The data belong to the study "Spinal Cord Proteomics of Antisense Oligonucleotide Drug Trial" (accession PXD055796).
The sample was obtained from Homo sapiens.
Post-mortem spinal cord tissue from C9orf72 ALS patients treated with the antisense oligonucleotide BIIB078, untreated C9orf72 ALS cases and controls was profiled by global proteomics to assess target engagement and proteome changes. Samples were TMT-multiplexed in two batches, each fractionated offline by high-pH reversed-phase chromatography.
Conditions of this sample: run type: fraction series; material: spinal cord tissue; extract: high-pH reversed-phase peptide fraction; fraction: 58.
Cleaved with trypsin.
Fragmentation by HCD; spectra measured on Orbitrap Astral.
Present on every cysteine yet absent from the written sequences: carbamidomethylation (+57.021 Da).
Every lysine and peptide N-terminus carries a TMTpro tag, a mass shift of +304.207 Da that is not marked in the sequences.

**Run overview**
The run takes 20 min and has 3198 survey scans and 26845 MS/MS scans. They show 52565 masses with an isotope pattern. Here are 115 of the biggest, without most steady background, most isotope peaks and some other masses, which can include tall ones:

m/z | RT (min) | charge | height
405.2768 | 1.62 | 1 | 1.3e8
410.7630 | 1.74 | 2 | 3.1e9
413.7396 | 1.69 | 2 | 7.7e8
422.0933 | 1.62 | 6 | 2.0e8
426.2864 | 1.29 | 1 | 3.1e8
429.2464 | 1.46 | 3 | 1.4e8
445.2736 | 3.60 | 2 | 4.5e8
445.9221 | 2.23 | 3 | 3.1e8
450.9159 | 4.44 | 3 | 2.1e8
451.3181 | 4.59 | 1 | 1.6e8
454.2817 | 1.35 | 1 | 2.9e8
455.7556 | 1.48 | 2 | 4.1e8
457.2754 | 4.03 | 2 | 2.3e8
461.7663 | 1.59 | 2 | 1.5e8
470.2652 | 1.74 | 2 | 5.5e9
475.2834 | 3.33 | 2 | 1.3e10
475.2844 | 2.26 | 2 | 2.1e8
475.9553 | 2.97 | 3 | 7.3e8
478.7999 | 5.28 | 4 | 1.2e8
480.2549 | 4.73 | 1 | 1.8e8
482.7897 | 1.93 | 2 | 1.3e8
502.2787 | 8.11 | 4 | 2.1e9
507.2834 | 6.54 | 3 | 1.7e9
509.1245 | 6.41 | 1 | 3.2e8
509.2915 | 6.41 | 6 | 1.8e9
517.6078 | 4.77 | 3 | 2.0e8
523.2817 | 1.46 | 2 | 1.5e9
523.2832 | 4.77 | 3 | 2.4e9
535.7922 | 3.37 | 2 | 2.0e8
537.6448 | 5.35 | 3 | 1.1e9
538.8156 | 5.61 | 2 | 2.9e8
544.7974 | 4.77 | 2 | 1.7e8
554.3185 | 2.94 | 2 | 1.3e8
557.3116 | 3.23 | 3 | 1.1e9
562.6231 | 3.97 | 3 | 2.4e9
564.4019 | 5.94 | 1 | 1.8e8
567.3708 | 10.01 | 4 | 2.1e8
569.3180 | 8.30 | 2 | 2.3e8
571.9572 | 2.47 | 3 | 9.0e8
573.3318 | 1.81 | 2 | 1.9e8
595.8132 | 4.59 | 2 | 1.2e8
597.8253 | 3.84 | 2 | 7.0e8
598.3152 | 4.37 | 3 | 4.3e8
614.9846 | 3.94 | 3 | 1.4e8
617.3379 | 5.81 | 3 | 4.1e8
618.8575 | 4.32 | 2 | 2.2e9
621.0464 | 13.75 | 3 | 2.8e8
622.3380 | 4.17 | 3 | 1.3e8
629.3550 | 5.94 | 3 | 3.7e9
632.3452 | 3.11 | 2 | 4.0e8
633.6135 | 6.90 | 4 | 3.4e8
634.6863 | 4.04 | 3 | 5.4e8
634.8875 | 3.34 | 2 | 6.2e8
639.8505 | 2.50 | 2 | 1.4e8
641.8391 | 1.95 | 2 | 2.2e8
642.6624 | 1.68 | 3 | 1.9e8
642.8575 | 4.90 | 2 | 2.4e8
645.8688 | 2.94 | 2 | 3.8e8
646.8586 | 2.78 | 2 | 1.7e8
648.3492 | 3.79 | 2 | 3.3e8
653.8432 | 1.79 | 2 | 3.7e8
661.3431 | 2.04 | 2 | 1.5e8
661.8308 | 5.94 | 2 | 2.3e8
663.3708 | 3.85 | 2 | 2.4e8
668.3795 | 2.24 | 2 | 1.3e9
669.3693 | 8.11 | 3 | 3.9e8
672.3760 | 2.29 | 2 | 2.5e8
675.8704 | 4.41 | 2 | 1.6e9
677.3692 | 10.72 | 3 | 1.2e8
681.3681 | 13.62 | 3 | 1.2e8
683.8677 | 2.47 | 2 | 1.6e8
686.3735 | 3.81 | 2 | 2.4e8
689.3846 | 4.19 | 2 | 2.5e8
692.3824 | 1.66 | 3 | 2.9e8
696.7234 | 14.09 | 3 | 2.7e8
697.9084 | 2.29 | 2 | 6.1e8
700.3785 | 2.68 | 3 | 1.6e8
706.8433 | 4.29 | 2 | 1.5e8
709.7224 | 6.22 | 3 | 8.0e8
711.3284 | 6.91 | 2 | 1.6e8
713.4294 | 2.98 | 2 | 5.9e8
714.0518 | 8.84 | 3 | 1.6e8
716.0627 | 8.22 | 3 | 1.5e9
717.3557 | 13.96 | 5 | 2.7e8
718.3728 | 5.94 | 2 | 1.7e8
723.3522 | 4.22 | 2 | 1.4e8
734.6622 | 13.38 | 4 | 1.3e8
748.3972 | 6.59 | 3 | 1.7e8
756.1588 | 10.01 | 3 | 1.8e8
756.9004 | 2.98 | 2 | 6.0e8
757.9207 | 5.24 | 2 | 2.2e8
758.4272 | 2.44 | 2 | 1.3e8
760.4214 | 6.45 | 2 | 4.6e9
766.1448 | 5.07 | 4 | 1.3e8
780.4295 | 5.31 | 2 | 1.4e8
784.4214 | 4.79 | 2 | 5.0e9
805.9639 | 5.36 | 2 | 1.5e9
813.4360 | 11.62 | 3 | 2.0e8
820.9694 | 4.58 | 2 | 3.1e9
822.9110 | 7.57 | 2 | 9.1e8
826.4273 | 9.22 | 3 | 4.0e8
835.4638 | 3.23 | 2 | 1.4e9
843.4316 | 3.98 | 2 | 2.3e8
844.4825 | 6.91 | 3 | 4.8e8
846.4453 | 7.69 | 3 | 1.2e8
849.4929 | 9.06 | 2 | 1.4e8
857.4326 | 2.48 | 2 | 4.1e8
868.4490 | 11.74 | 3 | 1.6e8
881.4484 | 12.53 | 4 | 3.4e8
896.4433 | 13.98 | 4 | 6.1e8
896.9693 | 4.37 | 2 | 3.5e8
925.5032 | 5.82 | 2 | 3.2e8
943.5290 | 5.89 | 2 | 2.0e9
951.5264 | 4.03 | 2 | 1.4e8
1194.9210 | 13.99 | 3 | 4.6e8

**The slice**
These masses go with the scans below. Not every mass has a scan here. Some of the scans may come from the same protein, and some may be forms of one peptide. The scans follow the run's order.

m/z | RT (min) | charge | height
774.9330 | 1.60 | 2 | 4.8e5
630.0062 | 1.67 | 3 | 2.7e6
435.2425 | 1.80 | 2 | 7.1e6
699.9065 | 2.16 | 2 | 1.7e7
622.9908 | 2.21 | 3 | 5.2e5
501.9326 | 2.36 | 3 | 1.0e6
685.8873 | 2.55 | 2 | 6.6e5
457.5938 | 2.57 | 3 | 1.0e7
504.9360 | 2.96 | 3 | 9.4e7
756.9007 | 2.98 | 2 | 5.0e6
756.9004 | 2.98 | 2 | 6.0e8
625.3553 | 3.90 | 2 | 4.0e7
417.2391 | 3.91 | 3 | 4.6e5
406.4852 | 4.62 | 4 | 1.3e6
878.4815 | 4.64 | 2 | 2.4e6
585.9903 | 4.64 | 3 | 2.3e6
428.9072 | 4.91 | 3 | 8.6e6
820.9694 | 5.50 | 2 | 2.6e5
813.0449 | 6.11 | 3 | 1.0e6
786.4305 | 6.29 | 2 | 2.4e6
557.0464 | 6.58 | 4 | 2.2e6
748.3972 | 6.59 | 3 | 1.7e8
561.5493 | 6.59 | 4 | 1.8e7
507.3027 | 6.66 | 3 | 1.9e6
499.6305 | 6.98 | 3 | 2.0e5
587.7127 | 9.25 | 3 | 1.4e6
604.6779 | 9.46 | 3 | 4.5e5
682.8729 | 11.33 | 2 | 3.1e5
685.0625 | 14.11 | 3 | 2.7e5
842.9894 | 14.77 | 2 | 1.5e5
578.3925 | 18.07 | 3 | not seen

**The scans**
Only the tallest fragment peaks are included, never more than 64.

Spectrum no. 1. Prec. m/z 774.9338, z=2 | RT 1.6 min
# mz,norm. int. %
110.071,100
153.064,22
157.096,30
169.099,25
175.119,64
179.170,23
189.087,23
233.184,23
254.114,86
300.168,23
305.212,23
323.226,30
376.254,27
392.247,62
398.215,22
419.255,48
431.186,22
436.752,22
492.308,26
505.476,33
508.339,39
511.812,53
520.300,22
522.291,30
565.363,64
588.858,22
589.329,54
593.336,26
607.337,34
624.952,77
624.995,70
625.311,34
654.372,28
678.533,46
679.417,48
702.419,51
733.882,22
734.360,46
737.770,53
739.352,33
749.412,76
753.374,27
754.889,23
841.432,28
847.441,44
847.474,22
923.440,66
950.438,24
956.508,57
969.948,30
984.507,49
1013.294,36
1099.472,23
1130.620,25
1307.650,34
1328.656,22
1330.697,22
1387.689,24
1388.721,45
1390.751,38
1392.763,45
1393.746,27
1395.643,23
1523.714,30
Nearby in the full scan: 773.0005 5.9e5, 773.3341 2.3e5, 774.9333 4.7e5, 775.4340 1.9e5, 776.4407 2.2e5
Peak annotations: 110.071 is immonium H, 305.212 is cleaved tag, 419.255 is b1, 508.339 is y2, 565.363 is y3, 702.419 is y4, 734.360 is b4, 847.441 is b5, 956.508 is a6, 984.507 is b6, 1130.620 is y8
Proposed sequence: NGEELHGGK [98%]

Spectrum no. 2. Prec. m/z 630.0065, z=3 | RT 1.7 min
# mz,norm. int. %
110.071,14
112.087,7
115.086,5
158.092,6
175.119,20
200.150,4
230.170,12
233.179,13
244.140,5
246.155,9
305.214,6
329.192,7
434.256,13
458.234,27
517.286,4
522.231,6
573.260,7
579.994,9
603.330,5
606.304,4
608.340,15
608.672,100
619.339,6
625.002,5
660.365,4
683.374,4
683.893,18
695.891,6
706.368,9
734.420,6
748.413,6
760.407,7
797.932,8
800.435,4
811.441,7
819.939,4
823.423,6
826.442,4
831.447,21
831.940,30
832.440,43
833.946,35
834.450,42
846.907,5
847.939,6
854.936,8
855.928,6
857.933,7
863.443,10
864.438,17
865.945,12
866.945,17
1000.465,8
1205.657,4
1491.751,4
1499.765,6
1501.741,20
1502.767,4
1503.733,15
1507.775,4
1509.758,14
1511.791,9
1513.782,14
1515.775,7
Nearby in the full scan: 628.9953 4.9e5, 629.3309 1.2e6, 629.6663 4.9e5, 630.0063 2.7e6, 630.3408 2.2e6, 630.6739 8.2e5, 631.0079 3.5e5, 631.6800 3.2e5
Peak annotations: 112.087 is immonium R-NH3, 158.092 is y1-NH3, 175.119 is y1, 246.155 is y2, 305.214 is cleaved tag, 329.192 is y3-CH4SO, 434.256 is b1, 458.234 is y4-CH4SO, 522.231 is y4, 573.260 is y5-CH4SO, 608.672 is precursor-CH4SO(3+), 619.339 is b3, 683.893 is b7(2+), 706.368 is b4, 748.413 is b8(2+)
Proposed sequence: EGQSLKDEM[Oxidation]AR [90%]

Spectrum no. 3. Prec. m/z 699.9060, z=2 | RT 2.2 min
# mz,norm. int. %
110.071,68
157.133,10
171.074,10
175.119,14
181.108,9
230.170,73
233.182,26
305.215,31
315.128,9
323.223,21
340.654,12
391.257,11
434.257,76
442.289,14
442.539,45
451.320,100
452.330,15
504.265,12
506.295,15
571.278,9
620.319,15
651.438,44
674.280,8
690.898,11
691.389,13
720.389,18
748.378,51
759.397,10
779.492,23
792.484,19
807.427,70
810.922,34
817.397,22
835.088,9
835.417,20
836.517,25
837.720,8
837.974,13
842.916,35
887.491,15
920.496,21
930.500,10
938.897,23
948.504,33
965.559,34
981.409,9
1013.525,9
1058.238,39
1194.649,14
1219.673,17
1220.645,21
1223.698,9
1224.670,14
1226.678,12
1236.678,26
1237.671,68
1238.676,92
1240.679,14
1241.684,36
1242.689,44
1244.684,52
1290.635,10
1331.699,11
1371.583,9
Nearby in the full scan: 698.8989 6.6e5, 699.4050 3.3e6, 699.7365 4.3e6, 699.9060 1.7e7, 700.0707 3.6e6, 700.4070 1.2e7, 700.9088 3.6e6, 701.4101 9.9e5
Peak annotations: 305.215 is cleaved tag, 315.128 is internal EGQ, 434.257 is b1, 451.320 is y1, 620.319 is b3, 651.438 is y3, 690.898 is precursor-H2O(2+), 691.389 is precursor-NH3(2+), 720.389 is a4, 748.378 is b4, 779.492 is y4, 817.397 is b5-H2O, 835.417 is b5, 836.517 is y5, 920.496 is a6, 948.504 is b6, 965.559 is y6
Proposed sequence: EEGQSLK [99%]

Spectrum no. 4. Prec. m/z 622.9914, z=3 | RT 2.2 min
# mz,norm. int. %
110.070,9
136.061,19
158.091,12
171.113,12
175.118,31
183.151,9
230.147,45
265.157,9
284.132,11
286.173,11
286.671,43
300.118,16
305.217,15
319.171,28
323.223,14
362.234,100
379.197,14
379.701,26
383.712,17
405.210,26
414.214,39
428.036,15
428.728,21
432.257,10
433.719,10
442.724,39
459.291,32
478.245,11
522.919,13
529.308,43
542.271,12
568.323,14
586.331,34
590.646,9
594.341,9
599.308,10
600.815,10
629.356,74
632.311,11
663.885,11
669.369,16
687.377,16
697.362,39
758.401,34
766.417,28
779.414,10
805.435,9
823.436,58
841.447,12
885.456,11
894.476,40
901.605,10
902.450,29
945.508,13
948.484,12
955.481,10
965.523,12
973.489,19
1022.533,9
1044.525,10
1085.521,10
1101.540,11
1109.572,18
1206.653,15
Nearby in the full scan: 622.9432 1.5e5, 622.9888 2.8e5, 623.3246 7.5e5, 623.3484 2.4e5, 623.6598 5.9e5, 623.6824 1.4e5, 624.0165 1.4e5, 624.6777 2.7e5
Peak annotations: no ion series assigned
Proposed sequence: no peptide assigned

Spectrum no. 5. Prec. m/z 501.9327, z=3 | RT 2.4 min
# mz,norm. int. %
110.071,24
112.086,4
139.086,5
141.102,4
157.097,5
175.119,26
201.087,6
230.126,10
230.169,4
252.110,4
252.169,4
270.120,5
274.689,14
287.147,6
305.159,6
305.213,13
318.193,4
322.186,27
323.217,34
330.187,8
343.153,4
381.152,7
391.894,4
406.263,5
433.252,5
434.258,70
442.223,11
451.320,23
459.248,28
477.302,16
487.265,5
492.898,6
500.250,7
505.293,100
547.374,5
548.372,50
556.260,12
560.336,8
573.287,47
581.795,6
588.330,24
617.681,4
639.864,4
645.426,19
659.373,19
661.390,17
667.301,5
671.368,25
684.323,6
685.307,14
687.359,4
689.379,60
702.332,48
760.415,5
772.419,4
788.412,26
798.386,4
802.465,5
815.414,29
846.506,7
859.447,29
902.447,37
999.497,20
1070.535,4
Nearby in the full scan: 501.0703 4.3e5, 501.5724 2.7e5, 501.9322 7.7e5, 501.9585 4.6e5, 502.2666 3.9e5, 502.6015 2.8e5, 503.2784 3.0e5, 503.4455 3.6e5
Peak annotations: 110.071 is immonium H, 112.086 is immonium R-NH3, 175.119 is y1, 230.126 is y3(2+), 252.110 is internal NH, 287.147 is y4(2+), 305.159 is y2-NH3, 305.213 is cleaved tag, 322.186 is y2, 343.153 is y5-NH3(2+), 381.152 is internal ENH, 406.263 is a1, 434.258 is b1, 442.223 is y3-NH3, 459.248 is y3, 477.302 is a2, 500.250 is y8(2+), 505.293 is b2, 556.260 is y4-NH3, 573.287 is y4, 671.368 is b4-H2O, 684.323 is y5-H2O, 685.307 is y5-NH3, 689.379 is b4, 702.332 is y5, 798.386 is y6-NH3, 802.465 is b5, 815.414 is y6, 902.447 is y7, 999.497 is y8, 1070.535 is y9
Proposed sequence: EAPSIENHFR [99%]

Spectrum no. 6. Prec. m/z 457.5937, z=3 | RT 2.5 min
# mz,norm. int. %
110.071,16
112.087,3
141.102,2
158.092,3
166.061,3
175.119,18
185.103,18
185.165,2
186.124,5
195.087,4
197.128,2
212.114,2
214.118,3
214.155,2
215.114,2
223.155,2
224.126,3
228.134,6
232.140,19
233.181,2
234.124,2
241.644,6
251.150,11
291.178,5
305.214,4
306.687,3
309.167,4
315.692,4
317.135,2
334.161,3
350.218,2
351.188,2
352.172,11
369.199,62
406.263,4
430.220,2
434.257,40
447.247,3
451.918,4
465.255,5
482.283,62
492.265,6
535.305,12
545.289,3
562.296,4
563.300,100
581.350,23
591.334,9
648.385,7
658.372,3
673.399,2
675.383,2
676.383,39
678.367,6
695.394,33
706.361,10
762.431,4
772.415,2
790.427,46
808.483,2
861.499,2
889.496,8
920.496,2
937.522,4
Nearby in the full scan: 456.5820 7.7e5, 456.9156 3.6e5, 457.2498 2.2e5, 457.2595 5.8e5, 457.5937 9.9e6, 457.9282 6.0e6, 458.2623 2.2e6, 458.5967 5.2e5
Peak annotations: 110.071 is immonium H, 112.087 is immonium R-NH3, 158.092 is y1-NH3, 175.119 is y1, 185.103 is y3(2+), 186.124 is internal NV-CO, 195.087 is internal HG, 214.118 is internal NV, 215.114 is y2-NH3, 223.155 is internal LH-CO, 228.134 is internal IN, 232.140 is y2, 241.644 is y4(2+), 251.150 is internal LH, 291.178 is y5(2+), 305.214 is cleaved tag, 350.218 is internal VLH, 351.188 is y3-H2O, 352.172 is y3-NH3, 369.199 is y3, 406.263 is a1, 434.257 is b1, 451.918 is precursor-NH3(3+), 465.255 is y4-NH3, 482.283 is y4, 535.305 is a2, 545.289 is b2-H2O, 563.300 is b2, 581.350 is y5, 648.385 is a3, 658.372 is b3-H2O, 676.383 is b3, 678.367 is y6-NH3, 695.394 is y6, 762.431 is a4, 772.415 is b4-H2O, 790.427 is b4, 808.483 is y7, 861.499 is a5, 889.496 is b5, 920.496 is y8-NH3, 937.522 is y8
Proposed sequence: EEINVLHGR [99%]

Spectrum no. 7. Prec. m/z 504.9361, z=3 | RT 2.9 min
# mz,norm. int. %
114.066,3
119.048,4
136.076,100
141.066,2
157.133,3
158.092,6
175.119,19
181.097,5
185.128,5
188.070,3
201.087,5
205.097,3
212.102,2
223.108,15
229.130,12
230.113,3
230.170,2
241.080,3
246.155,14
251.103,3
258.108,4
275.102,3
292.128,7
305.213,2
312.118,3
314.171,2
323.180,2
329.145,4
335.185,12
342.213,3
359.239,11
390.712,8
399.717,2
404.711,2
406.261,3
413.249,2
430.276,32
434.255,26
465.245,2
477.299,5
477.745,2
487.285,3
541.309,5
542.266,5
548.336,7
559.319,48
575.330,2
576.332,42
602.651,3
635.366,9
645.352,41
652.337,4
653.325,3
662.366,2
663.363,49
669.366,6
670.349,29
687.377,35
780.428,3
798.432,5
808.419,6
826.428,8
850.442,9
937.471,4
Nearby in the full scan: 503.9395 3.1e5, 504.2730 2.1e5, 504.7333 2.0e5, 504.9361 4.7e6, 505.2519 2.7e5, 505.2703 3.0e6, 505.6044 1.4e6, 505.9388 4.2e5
Peak annotations: 136.076 is immonium Y, 157.133 is internal AL-CO, 158.092 is y1-NH3, 175.119 is y1, 185.128 is internal AL, 201.087 is internal EA, 212.102 is internal AAS-H2O, 223.108 is internal SY-CO, 229.130 is y2-NH3, 230.113 is internal AAS, 246.155 is y2, 251.103 is internal SY, 258.108 is internal QE, 292.128 is internal YQ, 305.213 is cleaved tag, 314.171 is internal EAL, 329.145 is internal QEA, 335.185 is y6-H2O(2+), 342.213 is y3-NH3, 359.239 is y3, 406.261 is a1, 413.249 is y4-NH3, 430.276 is y4, 434.255 is b1, 477.299 is a2, 487.285 is b2-H2O, 541.309 is y5-H2O, 548.336 is a3, 559.319 is y5, 576.332 is b3, 635.366 is a4, 645.352 is b4-H2O, 663.363 is b4, 669.366 is y6-H2O, 670.349 is y6-NH3, 687.377 is y6, 798.432 is a5, 808.419 is b5-H2O, 826.428 is b5, 850.442 is y7, 937.471 is y8
Proposed sequence: EAASYQEALAR [99%]

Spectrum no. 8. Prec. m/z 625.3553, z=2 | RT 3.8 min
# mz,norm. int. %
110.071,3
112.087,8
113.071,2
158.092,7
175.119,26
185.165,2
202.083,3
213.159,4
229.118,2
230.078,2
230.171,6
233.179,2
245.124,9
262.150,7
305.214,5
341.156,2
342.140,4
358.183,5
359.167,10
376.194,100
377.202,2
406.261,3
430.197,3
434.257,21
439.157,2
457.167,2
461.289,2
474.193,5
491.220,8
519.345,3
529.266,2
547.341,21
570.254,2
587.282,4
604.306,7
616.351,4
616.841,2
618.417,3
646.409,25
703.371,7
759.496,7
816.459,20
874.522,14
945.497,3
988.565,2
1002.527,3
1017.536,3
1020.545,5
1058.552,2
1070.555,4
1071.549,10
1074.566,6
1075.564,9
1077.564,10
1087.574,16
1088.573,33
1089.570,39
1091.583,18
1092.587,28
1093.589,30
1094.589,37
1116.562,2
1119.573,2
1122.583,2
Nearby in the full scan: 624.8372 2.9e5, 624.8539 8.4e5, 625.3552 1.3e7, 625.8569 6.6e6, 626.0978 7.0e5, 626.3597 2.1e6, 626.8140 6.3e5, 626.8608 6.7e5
Peak annotations: 112.087 is immonium R-NH3, 158.092 is y1-NH3, 175.119 is y1, 185.165 is internal LV-CO, 202.083 is internal NS, 213.159 is internal LV, 229.118 is internal LD, 230.078 is internal DN, 245.124 is y2-NH3, 262.150 is y2, 305.214 is cleaved tag, 358.183 is y3-H2O, 359.167 is y3-NH3, 376.194 is y3, 406.261 is a1, 434.257 is b1, 474.193 is y4-NH3, 491.220 is y4, 519.345 is a2, 547.341 is b2, 587.282 is y5-NH3, 604.306 is y5, 616.351 is precursor-H2O(2+), 616.841 is precursor-NH3(2+), 618.417 is a3, 646.409 is b3, 703.371 is y6, 759.496 is b4, 816.459 is y7, 874.522 is b5, 988.565 is b6
Proposed sequence: ELVLDNSR [99%]

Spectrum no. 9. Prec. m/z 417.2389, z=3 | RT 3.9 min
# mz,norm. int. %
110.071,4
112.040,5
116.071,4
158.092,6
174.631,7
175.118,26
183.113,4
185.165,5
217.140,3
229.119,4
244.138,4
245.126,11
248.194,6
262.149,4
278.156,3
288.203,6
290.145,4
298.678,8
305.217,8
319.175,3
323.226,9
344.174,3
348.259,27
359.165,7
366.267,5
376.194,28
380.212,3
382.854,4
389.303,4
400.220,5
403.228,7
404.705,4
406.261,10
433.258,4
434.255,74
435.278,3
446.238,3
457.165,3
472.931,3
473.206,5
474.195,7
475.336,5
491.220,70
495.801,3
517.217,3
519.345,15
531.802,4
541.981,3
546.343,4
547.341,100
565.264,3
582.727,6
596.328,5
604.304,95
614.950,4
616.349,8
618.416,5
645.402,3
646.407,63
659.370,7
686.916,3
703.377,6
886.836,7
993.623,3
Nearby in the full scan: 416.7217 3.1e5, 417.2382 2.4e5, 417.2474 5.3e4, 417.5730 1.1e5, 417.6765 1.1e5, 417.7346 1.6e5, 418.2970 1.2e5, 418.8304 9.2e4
Same neutral mass as scan 8, in a different charge state and at about the same time. Shared peaks include that scan's b2, b3, y1, y2, y3, y4, y5 and y6.
Peak annotations: 158.092 is y1-NH3, 175.118 is y1, 229.119 is internal LD, 244.138 is y2-H2O, 245.126 is y2-NH3, 262.149 is y2, 359.165 is y3-NH3, 376.194 is y3, 400.220 is y7-NH3(2+), 406.261 is a1, 434.255 is b1, 473.206 is y4-H2O, 474.195 is y4-NH3, 491.220 is y4, 519.345 is a2, 547.341 is b2, 604.304 is y5, 618.416 is a3, 646.407 is b3, 703.377 is y6
Proposed sequence: ELVLDNSR [99%]

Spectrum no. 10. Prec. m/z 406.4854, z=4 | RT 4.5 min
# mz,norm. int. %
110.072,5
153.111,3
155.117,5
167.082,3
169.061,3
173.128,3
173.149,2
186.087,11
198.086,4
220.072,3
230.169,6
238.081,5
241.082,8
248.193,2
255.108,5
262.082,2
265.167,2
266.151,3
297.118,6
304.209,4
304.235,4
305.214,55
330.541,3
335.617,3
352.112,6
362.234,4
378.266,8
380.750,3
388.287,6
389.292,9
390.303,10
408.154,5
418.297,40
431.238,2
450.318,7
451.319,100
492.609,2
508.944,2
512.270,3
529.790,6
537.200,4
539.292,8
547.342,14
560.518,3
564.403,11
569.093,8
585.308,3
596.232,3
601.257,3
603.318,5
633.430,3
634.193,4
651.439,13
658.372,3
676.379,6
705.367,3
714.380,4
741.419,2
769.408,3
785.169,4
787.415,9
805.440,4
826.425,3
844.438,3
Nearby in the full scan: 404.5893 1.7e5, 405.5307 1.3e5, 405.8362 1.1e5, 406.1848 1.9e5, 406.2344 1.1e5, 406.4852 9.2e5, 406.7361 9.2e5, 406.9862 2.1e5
Relative to scan 3, this peptide measures about 224.12 Da heavier. Recurring here: scan 3's y1 and y3. Moved by the same mass: scan 3's b3 to 844.438 (b5 here).
Peak annotations: 169.061 is internal E[Dehydrated]G, 186.087 is internal GQ, 241.082 is internal EE[Dehydrated], 297.118 is internal E[Dehydrated]GQ, 305.214 is cleaved tag, 390.303 is a1, 418.297 is b1, 451.319 is y1, 529.790 is y7-H2O(2+), 547.342 is b2, 564.403 is y2, 603.318 is y8(2+), 633.430 is y3-H2O, 651.439 is y3, 658.372 is b3-H2O, 676.379 is b3, 769.408 is b4-H2O, 787.415 is b4, 826.425 is b5-H2O, 844.438 is b5
Proposed sequence: LEEE[Dehydrated]GQSLK [65%] / LEE[Dehydrated]EGQSLK [20%]

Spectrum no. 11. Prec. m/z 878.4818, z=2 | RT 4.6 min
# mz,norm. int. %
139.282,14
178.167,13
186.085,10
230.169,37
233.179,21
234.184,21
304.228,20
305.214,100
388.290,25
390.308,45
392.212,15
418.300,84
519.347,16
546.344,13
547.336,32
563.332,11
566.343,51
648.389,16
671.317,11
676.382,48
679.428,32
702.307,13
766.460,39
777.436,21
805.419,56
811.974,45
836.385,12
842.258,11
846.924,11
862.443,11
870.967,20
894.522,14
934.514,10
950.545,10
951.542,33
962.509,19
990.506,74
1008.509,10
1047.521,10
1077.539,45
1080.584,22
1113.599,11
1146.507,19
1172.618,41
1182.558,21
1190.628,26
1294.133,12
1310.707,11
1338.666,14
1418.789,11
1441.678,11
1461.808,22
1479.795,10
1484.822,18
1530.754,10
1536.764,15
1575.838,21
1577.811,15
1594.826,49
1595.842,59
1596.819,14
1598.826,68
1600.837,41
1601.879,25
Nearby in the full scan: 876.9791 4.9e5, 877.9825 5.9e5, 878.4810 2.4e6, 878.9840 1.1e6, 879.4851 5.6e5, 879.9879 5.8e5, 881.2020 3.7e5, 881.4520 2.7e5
Peak annotations: 186.085 is internal GQ, 305.214 is cleaved tag, 390.308 is a1, 418.300 is b1, 519.347 is a2, 547.336 is b2, 566.343 is y2, 648.389 is a3, 676.382 is b3, 679.428 is y3, 766.460 is y4, 805.419 is b4, 811.974 is b9(2+), 862.443 is b5, 894.522 is y5, 934.514 is y6-NH3, 951.542 is y6, 962.509 is a6, 990.506 is b6, 1077.539 is b7, 1080.584 is y7, 1172.618 is b8-H2O, 1190.628 is b8, 1338.666 is y9
Proposed sequence: LEEEGQSLKD [99%]

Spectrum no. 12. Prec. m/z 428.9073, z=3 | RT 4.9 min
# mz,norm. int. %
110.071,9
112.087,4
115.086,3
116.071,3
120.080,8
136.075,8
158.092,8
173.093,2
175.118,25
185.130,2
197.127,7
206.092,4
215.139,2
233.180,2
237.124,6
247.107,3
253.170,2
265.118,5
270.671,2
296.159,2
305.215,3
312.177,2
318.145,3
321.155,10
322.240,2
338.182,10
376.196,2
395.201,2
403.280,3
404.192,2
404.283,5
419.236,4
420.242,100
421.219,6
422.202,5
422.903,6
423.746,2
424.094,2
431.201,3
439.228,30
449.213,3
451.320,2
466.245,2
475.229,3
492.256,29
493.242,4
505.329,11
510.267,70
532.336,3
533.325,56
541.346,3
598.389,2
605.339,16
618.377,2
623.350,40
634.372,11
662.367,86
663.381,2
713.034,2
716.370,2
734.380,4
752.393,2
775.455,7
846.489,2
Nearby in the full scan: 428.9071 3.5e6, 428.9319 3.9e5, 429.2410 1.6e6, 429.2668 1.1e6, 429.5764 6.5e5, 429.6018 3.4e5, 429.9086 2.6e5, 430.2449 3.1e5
Peak annotations: 112.087 is immonium R-NH3, 136.075 is immonium Y, 158.092 is y1-NH3, 173.093 is internal AT, 175.118 is y1, 185.130 is internal IA, 237.124 is internal TY-CO, 247.107 is internal TY-H2O, 265.118 is internal TY, 305.215 is cleaved tag, 312.177 is y5(2+), 321.155 is y2-NH3, 338.182 is y2, 420.242 is b1, 421.219 is y3-H2O, 422.202 is y3-NH3, 422.903 is precursor-H2O(3+), 439.228 is y3, 492.256 is y4-H2O, 493.242 is y4-NH3, 505.329 is a2, 510.267 is y4, 533.325 is b2, 605.339 is y5-H2O, 623.350 is y5, 634.372 is a3, 662.367 is b3, 734.380 is y6-H2O, 752.393 is y6, 775.455 is b4, 846.489 is b5
Proposed sequence: DIEIATYR [80%] / DLEIATYR [20%]

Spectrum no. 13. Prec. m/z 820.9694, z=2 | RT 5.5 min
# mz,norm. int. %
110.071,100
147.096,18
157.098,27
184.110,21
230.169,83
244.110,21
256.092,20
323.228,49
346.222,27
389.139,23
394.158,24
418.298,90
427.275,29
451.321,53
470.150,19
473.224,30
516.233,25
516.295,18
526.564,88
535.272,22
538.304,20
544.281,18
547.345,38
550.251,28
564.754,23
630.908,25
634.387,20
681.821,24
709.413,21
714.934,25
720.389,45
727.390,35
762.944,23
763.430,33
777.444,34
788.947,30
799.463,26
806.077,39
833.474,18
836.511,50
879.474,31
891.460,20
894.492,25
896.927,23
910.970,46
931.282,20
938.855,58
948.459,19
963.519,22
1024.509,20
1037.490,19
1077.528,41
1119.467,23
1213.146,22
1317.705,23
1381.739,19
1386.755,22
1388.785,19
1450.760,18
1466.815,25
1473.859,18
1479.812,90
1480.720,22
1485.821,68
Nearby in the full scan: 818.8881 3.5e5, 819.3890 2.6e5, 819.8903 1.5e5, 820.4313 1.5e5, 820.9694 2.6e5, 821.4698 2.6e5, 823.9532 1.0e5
Relative to scan 11, this peptide measures about 115.02 Da lighter. Recurring here: scan 11's b1, b2 and b7. Shifted by that mass: that scan's y2 to 451.321 (y1 here), y6 to 836.511 (y5 here).
Peak annotations: 418.298 is b1, 451.321 is y1, 547.345 is b2, 836.511 is y5, 1077.528 is b7
Proposed sequence: LEEEGQSLK [90%]

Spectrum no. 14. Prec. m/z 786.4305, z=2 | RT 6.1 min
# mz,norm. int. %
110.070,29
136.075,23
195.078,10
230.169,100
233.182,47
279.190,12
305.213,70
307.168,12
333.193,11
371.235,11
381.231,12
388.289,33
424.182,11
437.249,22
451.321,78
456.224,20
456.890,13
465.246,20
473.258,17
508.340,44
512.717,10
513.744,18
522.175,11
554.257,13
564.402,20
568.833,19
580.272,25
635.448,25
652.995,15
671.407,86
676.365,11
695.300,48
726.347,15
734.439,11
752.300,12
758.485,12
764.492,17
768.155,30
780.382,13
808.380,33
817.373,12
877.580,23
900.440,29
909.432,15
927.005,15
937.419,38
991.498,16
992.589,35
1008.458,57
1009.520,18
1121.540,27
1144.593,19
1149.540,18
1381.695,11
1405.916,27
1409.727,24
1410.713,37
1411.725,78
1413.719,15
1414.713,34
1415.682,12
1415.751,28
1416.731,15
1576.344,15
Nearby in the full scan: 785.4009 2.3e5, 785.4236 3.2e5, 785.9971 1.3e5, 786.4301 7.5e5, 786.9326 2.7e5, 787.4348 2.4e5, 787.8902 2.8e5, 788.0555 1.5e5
Peak annotations: 305.213 is cleaved tag, 437.249 is a1, 451.321 is y1, 465.246 is b1, 564.402 is y2, 580.272 is b2, 635.448 is y3, 695.300 is b3, 764.492 is y4, 808.380 is b4, 877.580 is y5, 909.432 is a5, 937.419 is b5, 992.589 is y6, 1008.458 is b6, 1121.540 is b7
Proposed sequence: CDDLEALK [99%]

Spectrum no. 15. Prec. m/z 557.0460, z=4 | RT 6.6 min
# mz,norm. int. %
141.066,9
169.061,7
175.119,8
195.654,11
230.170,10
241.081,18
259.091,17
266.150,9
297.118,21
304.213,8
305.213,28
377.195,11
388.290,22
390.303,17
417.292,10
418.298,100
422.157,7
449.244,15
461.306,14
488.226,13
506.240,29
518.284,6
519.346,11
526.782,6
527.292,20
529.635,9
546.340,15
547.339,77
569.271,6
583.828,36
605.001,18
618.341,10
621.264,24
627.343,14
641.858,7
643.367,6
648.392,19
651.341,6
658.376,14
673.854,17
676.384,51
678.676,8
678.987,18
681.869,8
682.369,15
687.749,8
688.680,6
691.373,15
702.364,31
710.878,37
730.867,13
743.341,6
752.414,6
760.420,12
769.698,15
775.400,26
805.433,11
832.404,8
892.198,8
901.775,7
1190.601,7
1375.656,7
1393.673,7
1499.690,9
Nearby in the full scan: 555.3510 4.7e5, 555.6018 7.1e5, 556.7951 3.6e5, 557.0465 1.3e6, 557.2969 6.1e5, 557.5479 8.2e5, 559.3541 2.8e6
Peak annotations: no ion series assigned
Proposed sequence: none found

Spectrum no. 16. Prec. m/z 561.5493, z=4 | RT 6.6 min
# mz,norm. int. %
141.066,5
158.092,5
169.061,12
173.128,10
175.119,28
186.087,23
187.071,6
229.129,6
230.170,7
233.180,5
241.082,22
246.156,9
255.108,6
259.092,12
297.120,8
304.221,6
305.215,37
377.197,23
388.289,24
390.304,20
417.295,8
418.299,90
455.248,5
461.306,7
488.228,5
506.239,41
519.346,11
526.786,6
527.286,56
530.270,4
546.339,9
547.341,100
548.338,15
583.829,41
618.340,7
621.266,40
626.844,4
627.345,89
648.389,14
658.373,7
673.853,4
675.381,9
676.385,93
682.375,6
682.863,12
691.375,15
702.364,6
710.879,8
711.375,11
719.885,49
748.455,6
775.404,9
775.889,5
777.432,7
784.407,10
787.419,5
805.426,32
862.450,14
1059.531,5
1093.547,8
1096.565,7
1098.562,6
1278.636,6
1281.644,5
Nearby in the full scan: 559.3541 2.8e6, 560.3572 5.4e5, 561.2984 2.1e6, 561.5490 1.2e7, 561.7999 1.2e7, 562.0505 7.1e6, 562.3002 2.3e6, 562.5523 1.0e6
Compared with scan 11, the neutral mass is about 487.22 Da heavier. Recurring here: that scan's b1, b2, b3, b4 and b5.
Peak annotations: 158.092 is y1-NH3, 169.061 is internal EG-H2O, 175.119 is y1, 186.087 is internal GQ, 187.071 is internal EG, 229.129 is y2-NH3, 241.082 is internal EE-H2O, 246.156 is y2, 259.092 is internal EE, 305.215 is cleaved tag, 377.197 is y3, 390.304 is a1, 418.299 is b1, 488.228 is y4-H2O, 506.239 is y4, 519.346 is a2, 527.286 is y6(2+), 547.341 is b2, 548.338 is internal KD, 583.829 is y7(2+), 618.340 is y8-H2O(2+), 621.266 is y5, 627.345 is y8(2+), 648.389 is a3, 658.373 is b3-H2O, 676.385 is b3, 682.375 is y9-H2O(2+), 682.863 is y9-NH3(2+), 691.375 is y9(2+), 710.879 is y10-H2O(2+), 711.375 is y10-NH3(2+), 719.885 is y10(2+), 748.455 is internal SLKD, 775.404 is y11-H2O(2+), 775.889 is y11-NH3(2+), 777.432 is a4, 784.407 is y11(2+), 787.419 is b4-H2O, 805.426 is b4, 862.450 is b5, 1059.531 is b7-H2O
Proposed sequence: LEEEGQSLKDEMAR [99%]

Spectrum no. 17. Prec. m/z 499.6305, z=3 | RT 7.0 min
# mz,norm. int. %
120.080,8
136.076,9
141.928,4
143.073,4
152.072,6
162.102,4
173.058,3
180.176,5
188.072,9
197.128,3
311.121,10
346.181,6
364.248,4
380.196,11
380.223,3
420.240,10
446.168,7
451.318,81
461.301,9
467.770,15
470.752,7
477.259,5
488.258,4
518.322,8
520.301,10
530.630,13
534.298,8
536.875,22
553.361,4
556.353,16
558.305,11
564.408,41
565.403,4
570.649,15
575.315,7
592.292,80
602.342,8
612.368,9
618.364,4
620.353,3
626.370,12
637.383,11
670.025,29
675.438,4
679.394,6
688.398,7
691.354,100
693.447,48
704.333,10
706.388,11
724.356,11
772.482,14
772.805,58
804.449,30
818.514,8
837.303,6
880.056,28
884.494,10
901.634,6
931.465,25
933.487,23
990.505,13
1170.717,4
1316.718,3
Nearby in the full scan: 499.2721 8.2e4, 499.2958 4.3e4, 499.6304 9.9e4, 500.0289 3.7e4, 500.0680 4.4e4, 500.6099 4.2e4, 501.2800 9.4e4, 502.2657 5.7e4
Peak annotations: no ion series assigned
Proposed sequence: no reliable match

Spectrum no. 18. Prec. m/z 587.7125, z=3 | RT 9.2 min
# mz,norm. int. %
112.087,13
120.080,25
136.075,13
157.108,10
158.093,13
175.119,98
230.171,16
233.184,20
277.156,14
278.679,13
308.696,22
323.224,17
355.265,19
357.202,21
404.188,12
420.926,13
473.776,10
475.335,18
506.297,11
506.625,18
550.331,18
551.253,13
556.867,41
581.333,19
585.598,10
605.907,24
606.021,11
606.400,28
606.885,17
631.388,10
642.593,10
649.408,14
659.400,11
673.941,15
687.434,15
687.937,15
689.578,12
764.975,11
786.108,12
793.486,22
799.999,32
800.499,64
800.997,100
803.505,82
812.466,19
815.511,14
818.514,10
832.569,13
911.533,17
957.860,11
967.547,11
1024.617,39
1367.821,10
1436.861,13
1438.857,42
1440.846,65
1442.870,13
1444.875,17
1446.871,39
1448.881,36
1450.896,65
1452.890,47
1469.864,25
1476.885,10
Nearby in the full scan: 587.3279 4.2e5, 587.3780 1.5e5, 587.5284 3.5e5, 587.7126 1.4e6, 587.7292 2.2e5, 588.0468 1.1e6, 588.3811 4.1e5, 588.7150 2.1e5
Peak annotations: 112.087 is immonium R-NH3, 136.075 is immonium Y, 157.108 is y1-H2O, 158.093 is y1-NH3, 175.119 is y1, 475.335 is b3(2+), 550.331 is y4, 556.867 is b4(2+), 606.400 is b5(2+), 649.408 is y5, 687.937 is b6(2+), 812.466 is y6, 911.533 is y7, 1024.617 is y8
Proposed sequence: KLVYVYLVR [99%]

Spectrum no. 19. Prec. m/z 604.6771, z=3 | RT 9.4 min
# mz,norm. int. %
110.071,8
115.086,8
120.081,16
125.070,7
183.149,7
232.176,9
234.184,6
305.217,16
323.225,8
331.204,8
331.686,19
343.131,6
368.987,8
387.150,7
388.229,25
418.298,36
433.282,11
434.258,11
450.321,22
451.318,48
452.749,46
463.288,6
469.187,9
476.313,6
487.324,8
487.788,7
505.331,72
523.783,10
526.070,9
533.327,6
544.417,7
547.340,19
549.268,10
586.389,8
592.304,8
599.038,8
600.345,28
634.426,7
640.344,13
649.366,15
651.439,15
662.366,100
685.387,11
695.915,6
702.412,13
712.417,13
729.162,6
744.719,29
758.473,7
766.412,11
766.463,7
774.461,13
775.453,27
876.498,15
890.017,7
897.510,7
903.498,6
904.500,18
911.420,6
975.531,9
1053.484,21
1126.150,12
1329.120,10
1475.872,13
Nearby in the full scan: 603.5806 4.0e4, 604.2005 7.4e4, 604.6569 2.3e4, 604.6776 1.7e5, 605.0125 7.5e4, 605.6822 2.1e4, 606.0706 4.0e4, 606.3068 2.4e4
Peak annotations: 305.217 is cleaved tag, 387.150 is internal EAAD, 434.258 is b1, 451.318 is y1, 547.340 is b2, 651.439 is y3, 662.366 is b3, 766.463 is y4, 775.453 is b4, 876.498 is a5, 904.500 is b5, 975.531 is b6
Proposed sequence: ELDLEAADSLK [99%]

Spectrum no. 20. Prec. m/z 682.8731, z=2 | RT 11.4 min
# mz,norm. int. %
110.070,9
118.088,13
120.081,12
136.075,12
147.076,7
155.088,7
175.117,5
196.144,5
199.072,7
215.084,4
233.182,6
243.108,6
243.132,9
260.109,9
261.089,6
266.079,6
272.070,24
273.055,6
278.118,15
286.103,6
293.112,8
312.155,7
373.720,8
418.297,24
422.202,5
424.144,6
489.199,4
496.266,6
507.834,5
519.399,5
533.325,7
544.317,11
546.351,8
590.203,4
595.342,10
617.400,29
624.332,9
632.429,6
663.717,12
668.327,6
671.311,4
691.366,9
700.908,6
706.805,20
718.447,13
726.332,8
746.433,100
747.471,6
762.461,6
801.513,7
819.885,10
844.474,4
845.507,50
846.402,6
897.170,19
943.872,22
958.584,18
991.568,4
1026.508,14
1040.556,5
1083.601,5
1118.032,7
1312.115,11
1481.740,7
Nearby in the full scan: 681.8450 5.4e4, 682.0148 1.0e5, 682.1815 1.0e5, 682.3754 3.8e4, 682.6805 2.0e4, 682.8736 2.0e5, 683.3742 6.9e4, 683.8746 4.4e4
Peak annotations: 118.088 is y1, 278.118 is y2, 418.297 is b1, 546.351 is b2, 617.400 is b3, 746.433 is b4, 845.507 is b5, 958.584 is b6
Proposed sequence: LQAEVLECV [99%]

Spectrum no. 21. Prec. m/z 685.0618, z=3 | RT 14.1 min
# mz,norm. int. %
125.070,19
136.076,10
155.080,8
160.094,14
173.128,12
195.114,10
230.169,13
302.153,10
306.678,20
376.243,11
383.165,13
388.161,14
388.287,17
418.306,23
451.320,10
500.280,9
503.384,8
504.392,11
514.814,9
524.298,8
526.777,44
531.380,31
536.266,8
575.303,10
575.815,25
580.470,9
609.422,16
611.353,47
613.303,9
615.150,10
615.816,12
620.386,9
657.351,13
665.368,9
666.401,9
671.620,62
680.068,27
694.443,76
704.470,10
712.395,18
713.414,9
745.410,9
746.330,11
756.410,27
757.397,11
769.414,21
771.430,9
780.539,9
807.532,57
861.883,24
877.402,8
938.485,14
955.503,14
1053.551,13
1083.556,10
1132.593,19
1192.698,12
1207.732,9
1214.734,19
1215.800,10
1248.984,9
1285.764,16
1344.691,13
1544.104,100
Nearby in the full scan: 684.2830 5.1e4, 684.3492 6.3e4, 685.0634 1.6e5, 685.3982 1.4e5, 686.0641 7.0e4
Peak annotations: 136.076 is immonium Y, 418.306 is b1, 451.320 is y1, 503.384 is a2, 526.777 is y6(2+), 531.380 is b2, 575.303 is y7(2+), 611.353 is y2, 694.443 is b3, 712.395 is y3, 769.414 is y4, 807.532 is b4, 938.485 is y5-NH3, 955.503 is y5, 1132.593 is y7-NH3
Proposed sequence: LIYLPPPWGTCK [99%]

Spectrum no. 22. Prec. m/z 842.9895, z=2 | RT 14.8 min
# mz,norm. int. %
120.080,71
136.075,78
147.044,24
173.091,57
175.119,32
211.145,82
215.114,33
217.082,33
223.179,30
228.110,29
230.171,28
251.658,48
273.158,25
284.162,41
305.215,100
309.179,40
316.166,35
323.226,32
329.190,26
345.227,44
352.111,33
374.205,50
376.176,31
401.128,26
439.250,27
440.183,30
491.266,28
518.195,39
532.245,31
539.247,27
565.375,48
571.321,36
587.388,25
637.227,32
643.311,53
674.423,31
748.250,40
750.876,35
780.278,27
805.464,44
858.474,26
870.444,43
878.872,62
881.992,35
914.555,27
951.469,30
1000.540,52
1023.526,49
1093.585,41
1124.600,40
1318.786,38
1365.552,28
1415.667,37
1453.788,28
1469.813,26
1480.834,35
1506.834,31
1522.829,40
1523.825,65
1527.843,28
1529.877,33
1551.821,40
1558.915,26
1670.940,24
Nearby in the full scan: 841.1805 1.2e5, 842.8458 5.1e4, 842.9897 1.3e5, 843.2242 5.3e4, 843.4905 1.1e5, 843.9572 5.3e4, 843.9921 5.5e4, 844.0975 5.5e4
Peak annotations: 120.080 is immonium F, 136.075 is immonium Y, 175.119 is y1, 215.114 is y2-NH3, 305.215 is cleaved tag, 345.227 is y3, 565.375 is b2
Proposed sequence: LFGTPFYPLIGR [90%]

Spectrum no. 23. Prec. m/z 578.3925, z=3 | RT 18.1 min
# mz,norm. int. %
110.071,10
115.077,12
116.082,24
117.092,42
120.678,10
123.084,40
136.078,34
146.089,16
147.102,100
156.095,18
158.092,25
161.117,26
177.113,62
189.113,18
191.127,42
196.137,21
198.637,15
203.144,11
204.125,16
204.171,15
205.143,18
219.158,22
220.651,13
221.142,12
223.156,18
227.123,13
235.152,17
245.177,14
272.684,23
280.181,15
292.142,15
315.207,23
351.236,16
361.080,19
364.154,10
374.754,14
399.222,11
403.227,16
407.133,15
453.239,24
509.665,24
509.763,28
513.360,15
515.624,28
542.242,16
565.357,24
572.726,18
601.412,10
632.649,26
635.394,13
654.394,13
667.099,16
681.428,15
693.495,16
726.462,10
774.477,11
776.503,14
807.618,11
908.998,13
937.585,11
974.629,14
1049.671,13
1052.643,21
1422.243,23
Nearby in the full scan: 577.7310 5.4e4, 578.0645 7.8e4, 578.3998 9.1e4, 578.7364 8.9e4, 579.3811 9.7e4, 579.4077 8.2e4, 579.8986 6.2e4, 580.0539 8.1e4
Peak annotations: no ion series assigned
Proposed sequence: unknown

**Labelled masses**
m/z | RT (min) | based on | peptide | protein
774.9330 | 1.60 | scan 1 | NGEELHGGK | VPS35
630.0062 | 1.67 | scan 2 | EGQSLKDEM[Oxidation]AR | GFAP
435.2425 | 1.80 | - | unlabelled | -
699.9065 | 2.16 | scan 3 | EEGQSLK | GFAP
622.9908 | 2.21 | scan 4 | unlabelled | -
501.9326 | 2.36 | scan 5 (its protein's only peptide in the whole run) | EAPSIENHFR | C2orf69 (rests on one peptide)
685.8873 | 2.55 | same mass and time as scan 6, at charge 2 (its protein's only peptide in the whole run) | EEINVLHGR | FGL2 (rests on one peptide)
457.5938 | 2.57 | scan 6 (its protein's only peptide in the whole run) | EEINVLHGR | FGL2 (rests on one peptide)
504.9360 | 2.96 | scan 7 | EAASYQEALAR | GFAP
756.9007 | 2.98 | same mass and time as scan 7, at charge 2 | EAASYQEALAR | GFAP
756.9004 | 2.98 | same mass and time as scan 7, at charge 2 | EAASYQEALAR | GFAP
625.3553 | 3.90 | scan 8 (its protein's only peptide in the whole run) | ELVLDNSR | ANP32A (rests on one peptide)
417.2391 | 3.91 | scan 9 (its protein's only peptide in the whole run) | ELVLDNSR | ANP32A (rests on one peptide)
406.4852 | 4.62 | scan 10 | LEEE[Dehydrated]GQSLK (site uncertain) | GFAP
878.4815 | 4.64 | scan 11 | LEEEGQSLKD | GFAP
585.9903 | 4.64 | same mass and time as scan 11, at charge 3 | LEEEGQSLKD | GFAP
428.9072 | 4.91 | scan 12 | DIEIATYR (I or L uncertain) | GFAP (or a close relative)
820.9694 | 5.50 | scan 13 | LEEEGQSLK | GFAP
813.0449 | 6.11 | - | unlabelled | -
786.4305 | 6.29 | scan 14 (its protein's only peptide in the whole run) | CDDLEALK | ITGB1 (rests on one peptide)
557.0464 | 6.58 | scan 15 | unlabelled | -
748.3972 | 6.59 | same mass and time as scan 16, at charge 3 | LEEEGQSLKDEMAR | GFAP
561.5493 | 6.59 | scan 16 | LEEEGQSLKDEMAR | GFAP
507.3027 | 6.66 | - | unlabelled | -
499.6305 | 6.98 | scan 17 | unlabelled | -
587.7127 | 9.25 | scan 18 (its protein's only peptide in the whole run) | KLVYVYLVR | AP3B2 (or a close relative) (rests on one peptide)
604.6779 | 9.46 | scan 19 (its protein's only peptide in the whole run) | ELDLEAADSLK | UNC13B (rests on one peptide)
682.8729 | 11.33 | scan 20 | LQAEVLECV | APRT
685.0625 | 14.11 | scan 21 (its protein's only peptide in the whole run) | LIYLPPPWGTCK | ASIC1 (rests on one peptide)
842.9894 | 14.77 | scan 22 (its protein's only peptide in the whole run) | LFGTPFYPLIGR | TUT4 (rests on one peptide)
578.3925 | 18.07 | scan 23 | unlabelled | -

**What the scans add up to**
- Scans 2, 3, 7, 10, 11, 12, 13 and 16: 7 peptides of Glial fibrillary acidic protein (GFAP, P14136). These scans cover residues 320-344 and 360-367 of its 432 residues. 1 of the peptides could also come from a close relative.